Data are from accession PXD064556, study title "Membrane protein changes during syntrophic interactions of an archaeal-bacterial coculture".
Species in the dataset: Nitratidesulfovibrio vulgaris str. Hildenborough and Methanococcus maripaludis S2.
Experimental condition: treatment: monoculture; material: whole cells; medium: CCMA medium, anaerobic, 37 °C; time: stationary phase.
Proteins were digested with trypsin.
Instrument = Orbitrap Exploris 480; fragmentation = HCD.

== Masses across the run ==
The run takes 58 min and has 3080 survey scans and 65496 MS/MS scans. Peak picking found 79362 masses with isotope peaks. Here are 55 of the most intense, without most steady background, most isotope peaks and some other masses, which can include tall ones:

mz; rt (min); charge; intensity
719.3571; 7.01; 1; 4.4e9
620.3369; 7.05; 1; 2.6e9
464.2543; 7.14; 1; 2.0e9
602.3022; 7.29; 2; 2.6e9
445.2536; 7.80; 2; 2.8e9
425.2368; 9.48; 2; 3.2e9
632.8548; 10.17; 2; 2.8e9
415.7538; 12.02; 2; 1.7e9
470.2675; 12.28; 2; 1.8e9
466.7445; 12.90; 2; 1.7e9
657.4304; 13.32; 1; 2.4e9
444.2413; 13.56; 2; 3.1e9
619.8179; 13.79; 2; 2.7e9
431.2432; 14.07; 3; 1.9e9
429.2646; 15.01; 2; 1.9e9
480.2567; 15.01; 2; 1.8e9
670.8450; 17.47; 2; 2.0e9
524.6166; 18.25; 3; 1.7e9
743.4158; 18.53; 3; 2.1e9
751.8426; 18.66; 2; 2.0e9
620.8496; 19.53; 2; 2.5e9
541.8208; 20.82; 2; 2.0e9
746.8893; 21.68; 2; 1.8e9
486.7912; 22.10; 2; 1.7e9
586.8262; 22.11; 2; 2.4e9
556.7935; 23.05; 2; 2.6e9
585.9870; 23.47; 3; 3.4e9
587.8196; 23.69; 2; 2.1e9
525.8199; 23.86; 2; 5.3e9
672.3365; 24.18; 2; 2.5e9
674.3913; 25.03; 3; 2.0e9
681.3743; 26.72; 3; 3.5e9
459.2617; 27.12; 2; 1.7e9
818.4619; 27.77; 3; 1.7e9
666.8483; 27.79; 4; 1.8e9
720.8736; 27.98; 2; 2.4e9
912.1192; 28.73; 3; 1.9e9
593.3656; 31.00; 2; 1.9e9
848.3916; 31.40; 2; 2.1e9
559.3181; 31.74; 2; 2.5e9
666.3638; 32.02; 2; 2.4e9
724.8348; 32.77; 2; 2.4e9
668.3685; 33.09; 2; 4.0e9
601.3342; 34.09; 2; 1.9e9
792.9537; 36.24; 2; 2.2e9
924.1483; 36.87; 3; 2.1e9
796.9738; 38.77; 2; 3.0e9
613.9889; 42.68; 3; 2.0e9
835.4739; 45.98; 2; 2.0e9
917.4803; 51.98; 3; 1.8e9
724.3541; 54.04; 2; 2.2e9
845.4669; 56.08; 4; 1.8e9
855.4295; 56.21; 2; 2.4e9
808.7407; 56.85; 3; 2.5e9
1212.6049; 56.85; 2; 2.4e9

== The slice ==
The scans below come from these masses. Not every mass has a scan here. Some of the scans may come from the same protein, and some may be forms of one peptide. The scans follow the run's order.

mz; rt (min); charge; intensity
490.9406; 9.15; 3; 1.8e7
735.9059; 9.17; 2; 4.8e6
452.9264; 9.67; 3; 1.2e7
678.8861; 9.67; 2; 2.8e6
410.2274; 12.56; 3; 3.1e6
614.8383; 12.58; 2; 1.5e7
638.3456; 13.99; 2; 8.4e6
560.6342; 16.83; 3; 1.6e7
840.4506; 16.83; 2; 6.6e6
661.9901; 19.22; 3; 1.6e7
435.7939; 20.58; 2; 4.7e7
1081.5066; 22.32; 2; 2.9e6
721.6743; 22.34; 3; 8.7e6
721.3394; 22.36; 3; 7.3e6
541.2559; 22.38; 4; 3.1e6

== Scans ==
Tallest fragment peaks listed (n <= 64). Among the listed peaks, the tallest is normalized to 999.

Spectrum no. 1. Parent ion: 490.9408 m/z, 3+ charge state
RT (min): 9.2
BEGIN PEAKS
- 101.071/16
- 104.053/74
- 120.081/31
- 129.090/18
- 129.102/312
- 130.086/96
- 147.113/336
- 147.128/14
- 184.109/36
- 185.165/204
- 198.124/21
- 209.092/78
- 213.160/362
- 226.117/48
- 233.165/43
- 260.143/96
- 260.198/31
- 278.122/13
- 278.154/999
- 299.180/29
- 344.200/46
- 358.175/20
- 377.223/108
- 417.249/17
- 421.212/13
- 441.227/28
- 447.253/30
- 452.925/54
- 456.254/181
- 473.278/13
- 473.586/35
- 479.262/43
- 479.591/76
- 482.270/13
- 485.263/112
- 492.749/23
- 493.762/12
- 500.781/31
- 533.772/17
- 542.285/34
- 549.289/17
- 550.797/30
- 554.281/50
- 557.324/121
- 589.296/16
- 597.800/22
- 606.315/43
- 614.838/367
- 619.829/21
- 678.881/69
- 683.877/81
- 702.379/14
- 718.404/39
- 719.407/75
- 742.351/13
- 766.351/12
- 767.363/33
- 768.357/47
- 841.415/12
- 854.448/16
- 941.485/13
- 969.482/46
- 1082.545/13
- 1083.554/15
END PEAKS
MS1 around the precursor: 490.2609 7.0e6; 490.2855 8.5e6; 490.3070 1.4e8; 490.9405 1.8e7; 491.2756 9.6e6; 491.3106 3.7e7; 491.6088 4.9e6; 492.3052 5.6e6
Identified fragments: 147.113 [y1+], 260.198 [y2+], 500.781 [y8++], 557.324 [y9++], 614.838 [y10++], 678.881 [y11++], 452.925 [y11+++], 358.175 [b3+], 492.749 [b8++], 1083.554 [b9+], 542.285 [b9++], 606.315 [b10++], 129.102 [y1-H2O+], 130.086 [y1-NH3+], 226.117 [b2-NH3+], 533.772 [b9-NH3++], 597.800 [b10-NH3++], 485.263 [prec-NH3+++], 101.071 [imm. Q]
Call: NKDINRENVQIK (prob. 99%)

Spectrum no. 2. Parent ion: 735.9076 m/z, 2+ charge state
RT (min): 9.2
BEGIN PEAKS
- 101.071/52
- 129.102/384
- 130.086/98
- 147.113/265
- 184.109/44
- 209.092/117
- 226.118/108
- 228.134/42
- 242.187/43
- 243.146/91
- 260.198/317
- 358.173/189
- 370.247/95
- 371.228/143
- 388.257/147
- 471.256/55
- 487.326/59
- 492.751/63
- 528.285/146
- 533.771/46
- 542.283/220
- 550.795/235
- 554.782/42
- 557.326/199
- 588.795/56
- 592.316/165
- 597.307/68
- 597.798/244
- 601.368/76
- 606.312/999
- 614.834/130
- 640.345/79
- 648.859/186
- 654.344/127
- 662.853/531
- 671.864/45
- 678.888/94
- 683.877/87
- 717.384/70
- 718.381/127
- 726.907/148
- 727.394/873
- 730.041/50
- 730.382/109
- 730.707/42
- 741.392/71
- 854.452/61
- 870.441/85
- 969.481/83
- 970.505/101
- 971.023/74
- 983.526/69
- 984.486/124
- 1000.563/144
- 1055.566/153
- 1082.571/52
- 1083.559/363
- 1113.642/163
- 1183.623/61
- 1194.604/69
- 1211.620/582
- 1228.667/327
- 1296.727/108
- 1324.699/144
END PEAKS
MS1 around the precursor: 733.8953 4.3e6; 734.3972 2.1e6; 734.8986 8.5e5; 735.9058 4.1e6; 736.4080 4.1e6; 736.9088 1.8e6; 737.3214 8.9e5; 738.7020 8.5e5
The same neutral mass as scan 1, at another charge and at about the same time. Shared peaks include scan 1's b9+, b9++, b10++, y1+, y2+, y9++, y10++ and y11++.
Identified fragments: 147.113 [y1+], 260.198 [y2+], 388.257 [y3+], 487.326 [y4+], 601.368 [y5+], 1000.563 [y8+], 1113.642 [y9+], 557.326 [y9++], 1228.667 [y10+], 614.834 [y10++], 678.888 [y11++], 243.146 [b2+], 358.173 [b3+], 471.256 [b4+], 870.441 [b7+], 984.486 [b8+], 492.751 [b8++], 1083.559 [b9+], 542.283 [b9++], 1211.620 [b10+], 606.312 [b10++], 1324.699 [b11+], 662.853 [b11++], 129.102 [y1-H2O+], 130.086 [y1-NH3+], 242.187 [y2-H2O+], 370.247 [y3-H2O+], 371.228 [y3-NH3+], 983.526 [y8-NH3+], 226.118 [b2-NH3+], 533.771 [b9-NH3++], 597.307 [b10-H2O++], 597.798 [b10-NH3++], 654.344 [b11-NH3++], 1055.566 [a9+], 1183.623 [a10+], 726.907 [prec-H2O++], 727.394 [prec-NH3++], 228.134 [internal IN], 101.071 [imm. Q]
Call: NKDINRENVQIK (prob. 99%)

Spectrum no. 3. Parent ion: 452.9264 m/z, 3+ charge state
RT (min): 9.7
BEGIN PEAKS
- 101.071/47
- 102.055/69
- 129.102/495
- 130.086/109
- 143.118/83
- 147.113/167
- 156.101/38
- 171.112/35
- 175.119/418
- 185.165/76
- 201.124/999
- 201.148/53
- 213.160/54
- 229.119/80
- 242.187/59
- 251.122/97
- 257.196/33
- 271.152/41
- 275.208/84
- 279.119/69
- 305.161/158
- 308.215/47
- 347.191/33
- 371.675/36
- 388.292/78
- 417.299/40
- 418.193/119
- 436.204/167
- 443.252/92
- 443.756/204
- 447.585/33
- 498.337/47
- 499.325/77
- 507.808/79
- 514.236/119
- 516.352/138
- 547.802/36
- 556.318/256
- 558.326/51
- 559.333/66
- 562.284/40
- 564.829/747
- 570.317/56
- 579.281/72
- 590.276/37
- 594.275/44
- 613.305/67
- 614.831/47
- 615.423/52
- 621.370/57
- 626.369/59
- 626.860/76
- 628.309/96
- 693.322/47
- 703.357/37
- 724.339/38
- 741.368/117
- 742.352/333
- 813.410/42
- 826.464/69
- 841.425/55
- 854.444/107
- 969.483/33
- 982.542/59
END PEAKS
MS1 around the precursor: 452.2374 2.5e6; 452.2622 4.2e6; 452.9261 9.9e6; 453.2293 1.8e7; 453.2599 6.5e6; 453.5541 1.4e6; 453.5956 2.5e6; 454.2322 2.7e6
Identified fragments: 147.113 [y1+], 275.208 [y2+], 388.292 [y3+], 516.352 [y4+], 615.423 [y5+], 308.215 [y5++], 507.808 [y8++], 564.829 [y9++], 621.370 [y10++], 229.119 [b2+], 628.309 [b5+], 742.352 [b6+], 371.675 [b6++], 841.425 [b7+], 969.483 [b8+], 129.102 [y1-H2O+], 130.086 [y1-NH3+], 257.196 [y2-H2O+], 499.325 [y4-NH3+], 556.318 [y9-NH3++], 724.339 [b6-H2O+], 201.124 [a2+], 242.187 [internal IK], 271.152 [internal NR], 514.236 [internal NREN], 101.071 [imm. Q], 102.055 [imm. E]
Call: DINRENVQIKK (prob. 99%)

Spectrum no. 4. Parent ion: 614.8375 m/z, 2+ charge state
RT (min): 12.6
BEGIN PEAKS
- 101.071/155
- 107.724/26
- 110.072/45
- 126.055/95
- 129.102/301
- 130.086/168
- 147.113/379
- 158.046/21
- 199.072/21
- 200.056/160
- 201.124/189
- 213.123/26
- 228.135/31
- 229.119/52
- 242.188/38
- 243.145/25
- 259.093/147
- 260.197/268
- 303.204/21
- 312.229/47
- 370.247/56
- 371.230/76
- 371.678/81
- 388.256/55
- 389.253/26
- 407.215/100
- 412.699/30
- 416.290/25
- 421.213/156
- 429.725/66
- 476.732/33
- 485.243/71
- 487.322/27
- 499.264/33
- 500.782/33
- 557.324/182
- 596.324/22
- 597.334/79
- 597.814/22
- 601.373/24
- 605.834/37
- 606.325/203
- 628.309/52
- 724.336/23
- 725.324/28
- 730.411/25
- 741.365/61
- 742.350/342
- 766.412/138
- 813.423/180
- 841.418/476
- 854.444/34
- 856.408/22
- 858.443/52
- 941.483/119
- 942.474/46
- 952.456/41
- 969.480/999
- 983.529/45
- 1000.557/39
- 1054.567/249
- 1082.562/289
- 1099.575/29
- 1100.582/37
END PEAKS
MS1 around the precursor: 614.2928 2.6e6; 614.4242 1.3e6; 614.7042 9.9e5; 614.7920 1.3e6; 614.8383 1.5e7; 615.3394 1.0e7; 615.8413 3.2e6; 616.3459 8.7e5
Relative to scan 3, this peptide measures about 128.10 Da lighter. The peaks in common include that scan's b2+, b5+, b6+, b6++, b7+, b8+ and y1+. Moved by the same mass, divided by the ion's charge: that scan's y3+ to 260.197 (y2+ here), y4+ to 388.256 (y3+ here), y5+ to 487.322 (y4+ here), y9++ to 500.782 (y8++ here), y10++ to 557.324 (y9++ here).
Identified fragments: 147.113 [y1+], 260.197 [y2+], 388.256 [y3+], 487.322 [y4+], 601.373 [y5+], 730.411 [y6+], 1000.557 [y8+], 500.782 [y8++], 557.324 [y9++], 229.119 [b2+], 499.264 [b4+], 628.309 [b5+], 742.350 [b6+], 371.678 [b6++], 841.418 [b7+], 421.213 [b7++], 969.480 [b8+], 485.243 [b8++], 1082.562 [b9+], 129.102 [y1-H2O+], 130.086 [y1-NH3+], 242.188 [y2-H2O+], 370.247 [y3-H2O+], 371.230 [y3-NH3+], 983.529 [y8-NH3+], 724.336 [b6-H2O+], 725.324 [b6-NH3+], 412.699 [b7-NH3++], 952.456 [b8-NH3+], 476.732 [b8-NH3++], 201.124 [a2+], 813.423 [a7+], 941.483 [a8+], 1054.567 [a9+], 605.834 [prec-H2O++], 606.325 [prec-NH3++], 228.135 [internal IN], 101.071 [imm. Q]
Call: DINRENVQIK (prob. 99%)

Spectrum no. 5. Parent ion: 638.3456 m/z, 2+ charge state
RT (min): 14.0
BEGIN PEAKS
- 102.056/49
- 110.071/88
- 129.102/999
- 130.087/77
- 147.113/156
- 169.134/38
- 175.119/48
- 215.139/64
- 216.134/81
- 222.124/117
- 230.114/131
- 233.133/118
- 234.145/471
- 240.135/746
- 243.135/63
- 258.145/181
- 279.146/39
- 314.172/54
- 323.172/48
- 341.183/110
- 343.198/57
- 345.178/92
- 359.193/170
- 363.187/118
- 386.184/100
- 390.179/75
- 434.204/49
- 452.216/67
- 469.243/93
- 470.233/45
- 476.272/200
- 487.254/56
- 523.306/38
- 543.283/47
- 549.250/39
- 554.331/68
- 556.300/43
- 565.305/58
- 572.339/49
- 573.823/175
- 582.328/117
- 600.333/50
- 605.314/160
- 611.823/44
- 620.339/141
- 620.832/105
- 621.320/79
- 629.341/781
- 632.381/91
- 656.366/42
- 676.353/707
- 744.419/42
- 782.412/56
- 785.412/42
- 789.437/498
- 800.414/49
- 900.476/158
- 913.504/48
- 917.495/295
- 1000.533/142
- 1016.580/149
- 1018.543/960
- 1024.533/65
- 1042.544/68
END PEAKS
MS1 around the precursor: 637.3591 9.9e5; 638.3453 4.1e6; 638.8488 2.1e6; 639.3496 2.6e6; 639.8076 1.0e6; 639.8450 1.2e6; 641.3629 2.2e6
Identified fragments: 147.113 [y1+], 234.145 [y2+], 363.187 [y3+], 476.272 [y4+], 605.314 [y5+], 676.353 [y6+], 789.437 [y7+], 917.495 [y8+], 1018.543 [y9+], 573.823 [y10++], 258.145 [b2+], 359.193 [b3+], 487.254 [b4+], 600.333 [b5+], 800.414 [b7+], 913.504 [b8+], 1042.544 [b9+], 129.102 [y1-H2O+], 130.087 [y1-NH3+], 216.134 [y2-H2O+], 345.178 [y3-H2O+], 900.476 [y8-NH3+], 1000.533 [y9-H2O+], 565.305 [y10-NH3++], 240.135 [b2-H2O+], 341.183 [b3-H2O+], 469.243 [b4-H2O+], 582.328 [b5-H2O+], 782.412 [b7-H2O+], 1024.533 [b9-H2O+], 102.056 [a1+], 572.339 [a5+], 629.341 [prec-H2O++], 215.139 [internal EL-CO], 230.114 [internal TQ], 243.135 [internal EL], 314.172 [internal IAE], 343.198 [internal TQI]
Call: EKTQIAELESK (prob. 99%)

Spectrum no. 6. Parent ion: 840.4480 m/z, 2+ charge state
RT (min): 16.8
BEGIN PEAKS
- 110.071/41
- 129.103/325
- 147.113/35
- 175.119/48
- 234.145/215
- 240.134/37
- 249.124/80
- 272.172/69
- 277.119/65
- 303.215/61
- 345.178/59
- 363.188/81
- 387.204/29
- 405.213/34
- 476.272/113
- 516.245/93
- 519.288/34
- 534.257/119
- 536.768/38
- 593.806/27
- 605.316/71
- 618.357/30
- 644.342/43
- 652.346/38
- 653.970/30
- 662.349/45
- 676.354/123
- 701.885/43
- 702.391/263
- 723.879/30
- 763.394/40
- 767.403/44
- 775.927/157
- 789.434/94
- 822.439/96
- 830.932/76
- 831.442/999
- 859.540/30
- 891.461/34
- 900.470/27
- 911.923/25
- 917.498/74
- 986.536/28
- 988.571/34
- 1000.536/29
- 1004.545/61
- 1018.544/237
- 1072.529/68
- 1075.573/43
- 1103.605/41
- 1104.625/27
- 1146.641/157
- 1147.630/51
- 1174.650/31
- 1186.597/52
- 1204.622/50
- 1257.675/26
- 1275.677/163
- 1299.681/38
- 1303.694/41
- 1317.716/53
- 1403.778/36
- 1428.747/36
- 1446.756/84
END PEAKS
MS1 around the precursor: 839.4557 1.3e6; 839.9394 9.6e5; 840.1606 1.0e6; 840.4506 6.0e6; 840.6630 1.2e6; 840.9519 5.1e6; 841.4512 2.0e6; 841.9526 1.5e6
Against scan 5, this peptide measures about 404.20 Da heavier. The peaks in common include scan 5's y2+, y3+, y4+, y5+, y6+, y7+, y8+ and y9+. Moved by the same mass: scan 5's b2+ to 662.349 (b5+ here), b3+ to 763.394 (b6+ here), b4+ to 891.461 (b7+ here), b5+ to 1004.545 (b8+ here), b7+ to 1204.622 (b10+ here).
Identified fragments: 147.113 [y1+], 234.145 [y2+], 363.188 [y3+], 476.272 [y4+], 605.316 [y5+], 676.354 [y6+], 789.434 [y7+], 917.498 [y8+], 1018.544 [y9+], 1146.641 [y10+], 1275.677 [y11+], 1403.778 [y12+], 702.391 [y12++], 775.927 [y13++], 277.119 [b2+], 405.213 [b3+], 534.257 [b4+], 662.349 [b5+], 763.394 [b6+], 891.461 [b7+], 1004.545 [b8+], 1075.573 [b9+], 1204.622 [b10+], 1317.716 [b11+], 1446.756 [b12+], 723.879 [b12++], 767.403 [b13++], 129.103 [y1-H2O+], 345.178 [y3-H2O+], 900.470 [y8-NH3+], 1000.536 [y9-H2O+], 1257.675 [y11-H2O+], 387.204 [b3-H2O+], 516.245 [b4-H2O+], 644.342 [b5-H2O+], 986.536 [b8-H2O+], 593.806 [b10-H2O++], 1428.747 [b12-H2O+], 249.124 [a2+], 831.442 [prec-H2O++]
Call: EFKEKTQIAELESK (prob. 99%)

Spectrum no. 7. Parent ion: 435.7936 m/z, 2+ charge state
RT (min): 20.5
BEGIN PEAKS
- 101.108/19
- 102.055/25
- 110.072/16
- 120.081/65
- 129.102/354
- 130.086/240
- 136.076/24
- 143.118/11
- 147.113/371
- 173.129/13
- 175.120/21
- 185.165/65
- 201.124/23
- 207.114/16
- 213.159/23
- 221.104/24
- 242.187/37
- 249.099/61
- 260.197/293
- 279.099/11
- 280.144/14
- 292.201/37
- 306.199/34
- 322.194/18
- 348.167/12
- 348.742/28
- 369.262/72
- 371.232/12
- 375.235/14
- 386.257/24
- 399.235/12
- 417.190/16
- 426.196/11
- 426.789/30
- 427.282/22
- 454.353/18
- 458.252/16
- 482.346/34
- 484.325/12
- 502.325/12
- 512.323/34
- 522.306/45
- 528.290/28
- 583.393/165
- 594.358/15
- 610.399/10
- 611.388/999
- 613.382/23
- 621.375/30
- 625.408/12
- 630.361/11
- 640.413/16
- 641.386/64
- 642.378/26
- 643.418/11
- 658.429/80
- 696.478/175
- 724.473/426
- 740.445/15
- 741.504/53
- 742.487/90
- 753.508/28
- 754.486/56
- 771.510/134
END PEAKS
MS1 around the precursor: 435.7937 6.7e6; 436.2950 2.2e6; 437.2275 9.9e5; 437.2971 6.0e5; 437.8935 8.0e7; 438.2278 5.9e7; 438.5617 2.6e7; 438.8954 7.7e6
Identified fragments: 147.113 [y1+], 260.197 [y2+], 502.325 [y4+], 658.429 [y5+], 771.510 [y6+], 386.257 [y6++], 213.159 [b2+], 369.262 [b3+], 482.346 [b4+], 611.388 [b5+], 306.199 [b5++], 724.473 [b6+], 129.102 [y1-H2O+], 130.086 [y1-NH3+], 242.187 [y2-H2O+], 371.232 [y3-H2O+], 640.413 [y5-H2O+], 754.486 [y6-NH3+], 594.358 [b5-NH3+], 185.165 [a2+], 454.353 [a4+], 583.393 [a5+], 696.478 [a6+], 426.789 [prec-H2O++], 427.282 [prec-NH3++], 399.235 [internal RLE], 512.323 [internal LRLE], 101.108 [imm. K], 102.055 [imm. E]
Call: VLRLELK (prob. 99%)

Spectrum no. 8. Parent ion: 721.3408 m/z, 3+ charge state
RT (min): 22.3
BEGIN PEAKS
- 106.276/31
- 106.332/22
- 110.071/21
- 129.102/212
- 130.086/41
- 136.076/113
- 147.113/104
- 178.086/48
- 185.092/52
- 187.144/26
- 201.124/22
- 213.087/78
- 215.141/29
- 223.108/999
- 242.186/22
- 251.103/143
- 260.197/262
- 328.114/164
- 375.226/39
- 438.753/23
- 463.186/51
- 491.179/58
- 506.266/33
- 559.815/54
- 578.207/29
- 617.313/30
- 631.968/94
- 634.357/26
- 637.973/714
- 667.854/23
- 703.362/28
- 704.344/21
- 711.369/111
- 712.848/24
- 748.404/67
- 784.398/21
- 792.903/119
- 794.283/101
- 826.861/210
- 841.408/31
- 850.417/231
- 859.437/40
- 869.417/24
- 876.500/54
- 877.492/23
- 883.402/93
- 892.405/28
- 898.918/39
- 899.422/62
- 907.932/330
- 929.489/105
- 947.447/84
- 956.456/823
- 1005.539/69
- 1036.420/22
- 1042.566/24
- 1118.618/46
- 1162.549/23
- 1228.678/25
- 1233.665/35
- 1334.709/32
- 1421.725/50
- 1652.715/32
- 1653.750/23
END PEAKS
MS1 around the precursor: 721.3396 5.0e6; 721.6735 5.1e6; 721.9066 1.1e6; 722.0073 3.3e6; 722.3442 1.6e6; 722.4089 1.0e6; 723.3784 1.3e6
Identified fragments: 147.113 [y1+], 260.197 [y2+], 375.226 [y3+], 506.266 [y4+], 634.357 [y5+], 748.404 [y6+], 876.500 [y7+], 438.753 [y7++], 1005.539 [y8+], 1118.618 [y9+], 559.815 [y9++], 1233.665 [y10+], 1334.709 [y11+], 667.854 [y11++], 1421.725 [y12+], 711.369 [y12++], 792.903 [y13++], 850.417 [y14++], 907.932 [y15++], 956.456 [y16++], 637.973 [y16+++], 251.103 [b2+], 463.186 [b4+], 578.207 [b5+], 129.102 [y1-H2O+], 130.086 [y1-NH3+], 242.186 [y2-H2O+], 784.398 [y13-NH3++], 841.408 [y14-H2O++], 898.918 [y15-H2O++], 899.422 [y15-NH3++], 947.447 [y16-H2O++], 223.108 [a2+], 185.092 [internal PD-CO], 213.087 [internal PD], 328.114 [internal PDD], 491.179 [internal YPDD], 136.076 [imm. Y]
Call: SYPDDYSTDIEKNKMDLK (prob. 99%)

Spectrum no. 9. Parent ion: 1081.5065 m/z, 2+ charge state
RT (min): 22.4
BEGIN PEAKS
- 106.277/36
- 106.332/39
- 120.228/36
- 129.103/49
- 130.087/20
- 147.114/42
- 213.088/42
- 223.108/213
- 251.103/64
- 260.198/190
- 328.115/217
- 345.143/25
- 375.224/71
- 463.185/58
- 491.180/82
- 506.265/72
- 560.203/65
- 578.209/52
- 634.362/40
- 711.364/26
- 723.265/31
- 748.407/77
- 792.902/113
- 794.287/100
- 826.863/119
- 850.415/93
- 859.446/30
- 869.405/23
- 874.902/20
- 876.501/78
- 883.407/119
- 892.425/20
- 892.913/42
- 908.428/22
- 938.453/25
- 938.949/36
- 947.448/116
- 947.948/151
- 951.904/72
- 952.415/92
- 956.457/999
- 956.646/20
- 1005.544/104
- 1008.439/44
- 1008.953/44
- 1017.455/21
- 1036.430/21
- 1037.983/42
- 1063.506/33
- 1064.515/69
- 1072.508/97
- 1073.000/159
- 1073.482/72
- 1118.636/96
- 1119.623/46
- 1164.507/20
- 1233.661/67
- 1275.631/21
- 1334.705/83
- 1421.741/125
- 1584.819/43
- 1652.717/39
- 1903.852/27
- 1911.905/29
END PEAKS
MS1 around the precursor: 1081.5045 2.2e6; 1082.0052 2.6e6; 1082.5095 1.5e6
The same neutral mass as scan 8, at another charge and at about the same time. Recurring here: that scan's y9+, y10+, y11+, y12+, y12++, y13++, y14++ and y16++.
Identified fragments: 147.114 [y1+], 260.198 [y2+], 375.224 [y3+], 506.265 [y4+], 634.362 [y5+], 748.407 [y6+], 876.501 [y7+], 1005.544 [y8+], 1118.636 [y9+], 1233.661 [y10+], 1334.705 [y11+], 1421.741 [y12+], 711.364 [y12++], 1584.819 [y13+], 792.902 [y13++], 850.415 [y14++], 1911.905 [y16+], 956.457 [y16++], 1037.983 [y17++], 251.103 [b2+], 463.185 [b4+], 578.209 [b5+], 951.904 [b16++], 1008.439 [b17++], 129.103 [y1-H2O+], 130.087 [y1-NH3+], 947.448 [y16-H2O++], 947.948 [y16-NH3++], 560.203 [b5-H2O+], 723.265 [b6-H2O+], 223.108 [a2+], 1072.508 [prec-H2O++], 1073.000 [prec-NH3++], 213.088 [internal PD], 328.115 [internal PDD], 491.180 [internal YPDD]
Call: SYPDDYSTDIEKNKMDLK (prob. 99%)

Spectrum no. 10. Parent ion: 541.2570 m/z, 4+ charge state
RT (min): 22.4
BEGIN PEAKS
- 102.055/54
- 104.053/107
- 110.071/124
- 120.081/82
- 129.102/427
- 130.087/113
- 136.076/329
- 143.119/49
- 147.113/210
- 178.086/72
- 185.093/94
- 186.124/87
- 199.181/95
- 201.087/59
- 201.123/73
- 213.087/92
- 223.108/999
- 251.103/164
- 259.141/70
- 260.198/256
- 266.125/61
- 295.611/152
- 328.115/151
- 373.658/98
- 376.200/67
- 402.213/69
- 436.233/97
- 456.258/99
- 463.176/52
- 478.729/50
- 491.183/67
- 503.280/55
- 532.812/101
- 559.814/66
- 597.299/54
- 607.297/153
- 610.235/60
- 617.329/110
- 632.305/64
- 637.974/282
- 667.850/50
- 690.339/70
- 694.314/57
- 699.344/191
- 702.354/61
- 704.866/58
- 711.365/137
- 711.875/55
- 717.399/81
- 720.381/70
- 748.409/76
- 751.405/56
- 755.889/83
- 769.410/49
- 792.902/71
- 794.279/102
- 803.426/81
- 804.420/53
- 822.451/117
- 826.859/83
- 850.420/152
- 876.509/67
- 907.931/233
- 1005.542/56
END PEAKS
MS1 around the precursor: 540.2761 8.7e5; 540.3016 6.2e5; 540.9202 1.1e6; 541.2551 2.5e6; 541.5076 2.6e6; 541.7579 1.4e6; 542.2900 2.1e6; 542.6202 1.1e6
Same neutral mass as scan 9, in a different charge state and at about the same time. Recurring here: that scan's y1+, y2+, y6+, y7+, y8+, y12++, y13++ and y14++.
Identified fragments: 147.113 [y1+], 260.198 [y2+], 748.409 [y6+], 876.509 [y7+], 1005.542 [y8+], 503.280 [y8++], 559.814 [y9++], 617.329 [y10++], 667.850 [y11++], 711.365 [y12++], 792.902 [y13++], 850.420 [y14++], 907.931 [y15++], 637.974 [y16+++], 478.729 [y16++++], 251.103 [b2+], 463.176 [b4+], 129.102 [y1-H2O+], 130.087 [y1-NH3+], 702.354 [y12-H2O++], 223.108 [a2+], 185.093 [internal PD-CO], 213.087 [internal PD], 328.115 [internal PDD], 102.055 [imm. E], 104.053 [imm. M], 136.076 [imm. Y]
Call: SYPDDYSTDIEKNKMDLK (prob. 99%)

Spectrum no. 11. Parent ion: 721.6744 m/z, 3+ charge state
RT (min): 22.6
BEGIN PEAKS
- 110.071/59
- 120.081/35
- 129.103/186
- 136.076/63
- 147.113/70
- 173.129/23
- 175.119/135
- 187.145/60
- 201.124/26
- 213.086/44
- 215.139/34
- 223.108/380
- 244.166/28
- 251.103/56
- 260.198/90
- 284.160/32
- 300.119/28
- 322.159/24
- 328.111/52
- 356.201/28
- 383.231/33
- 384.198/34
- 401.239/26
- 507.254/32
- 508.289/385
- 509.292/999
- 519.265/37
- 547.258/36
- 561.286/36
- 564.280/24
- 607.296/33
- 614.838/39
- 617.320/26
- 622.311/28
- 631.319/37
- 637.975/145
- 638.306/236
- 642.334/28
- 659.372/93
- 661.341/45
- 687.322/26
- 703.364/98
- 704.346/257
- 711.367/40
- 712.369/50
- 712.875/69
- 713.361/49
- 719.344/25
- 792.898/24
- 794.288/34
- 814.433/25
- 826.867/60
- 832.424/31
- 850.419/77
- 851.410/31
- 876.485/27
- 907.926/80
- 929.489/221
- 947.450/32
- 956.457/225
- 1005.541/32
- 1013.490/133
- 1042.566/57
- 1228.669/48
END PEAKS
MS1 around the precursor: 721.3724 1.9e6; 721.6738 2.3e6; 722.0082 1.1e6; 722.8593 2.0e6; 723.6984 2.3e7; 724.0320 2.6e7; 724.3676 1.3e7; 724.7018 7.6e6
Identified fragments: 147.113 [y1+], 260.198 [y2+], 876.485 [y7+], 1005.541 [y8+], 617.320 [y10++], 711.367 [y12++], 792.898 [y13++], 850.419 [y14++], 907.926 [y15++], 956.457 [y16++], 637.975 [y16+++], 251.103 [b2+], 129.103 [y1-H2O+], 947.450 [y16-H2O++], 223.108 [a2+], 328.111 [internal PDD], 136.076 [imm. Y], 638.306 [y16+++ M+1]
Call: SYPDDYSTDIEKNKMDLK with an M+1 precursor (prob. 99%)

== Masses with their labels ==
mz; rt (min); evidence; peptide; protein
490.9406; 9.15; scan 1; NKDINRENVQIK; pan
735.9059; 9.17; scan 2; NKDINRENVQIK; pan
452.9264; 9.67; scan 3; DINRENVQIKK; pan
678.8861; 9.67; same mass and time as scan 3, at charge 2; DINRENVQIKK; pan
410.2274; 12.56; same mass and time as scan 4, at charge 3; DINRENVQIK; pan
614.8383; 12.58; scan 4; DINRENVQIK; pan
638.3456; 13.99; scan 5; EKTQIAELESK; pan
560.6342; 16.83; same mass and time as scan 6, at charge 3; EFKEKTQIAELESK; pan
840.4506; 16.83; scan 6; EFKEKTQIAELESK; pan
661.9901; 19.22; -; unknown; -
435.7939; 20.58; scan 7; VLRLELK; pan
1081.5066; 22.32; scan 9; SYPDDYSTDIEKNKMDLK; pan
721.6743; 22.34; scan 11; SYPDDYSTDIEKNKMDLK with an M+1 precursor; pan
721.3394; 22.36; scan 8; SYPDDYSTDIEKNKMDLK; pan
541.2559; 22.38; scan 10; SYPDDYSTDIEKNKMDLK; pan

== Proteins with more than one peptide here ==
- Scans 1, 2, 3, 4, 5, 6, 7, 8, 9, 10 and 11: 7 peptides of Proteasome-activating nucleotidase (pan, Q6LWR0). These scans cover residues 2-53 of its 407 residues.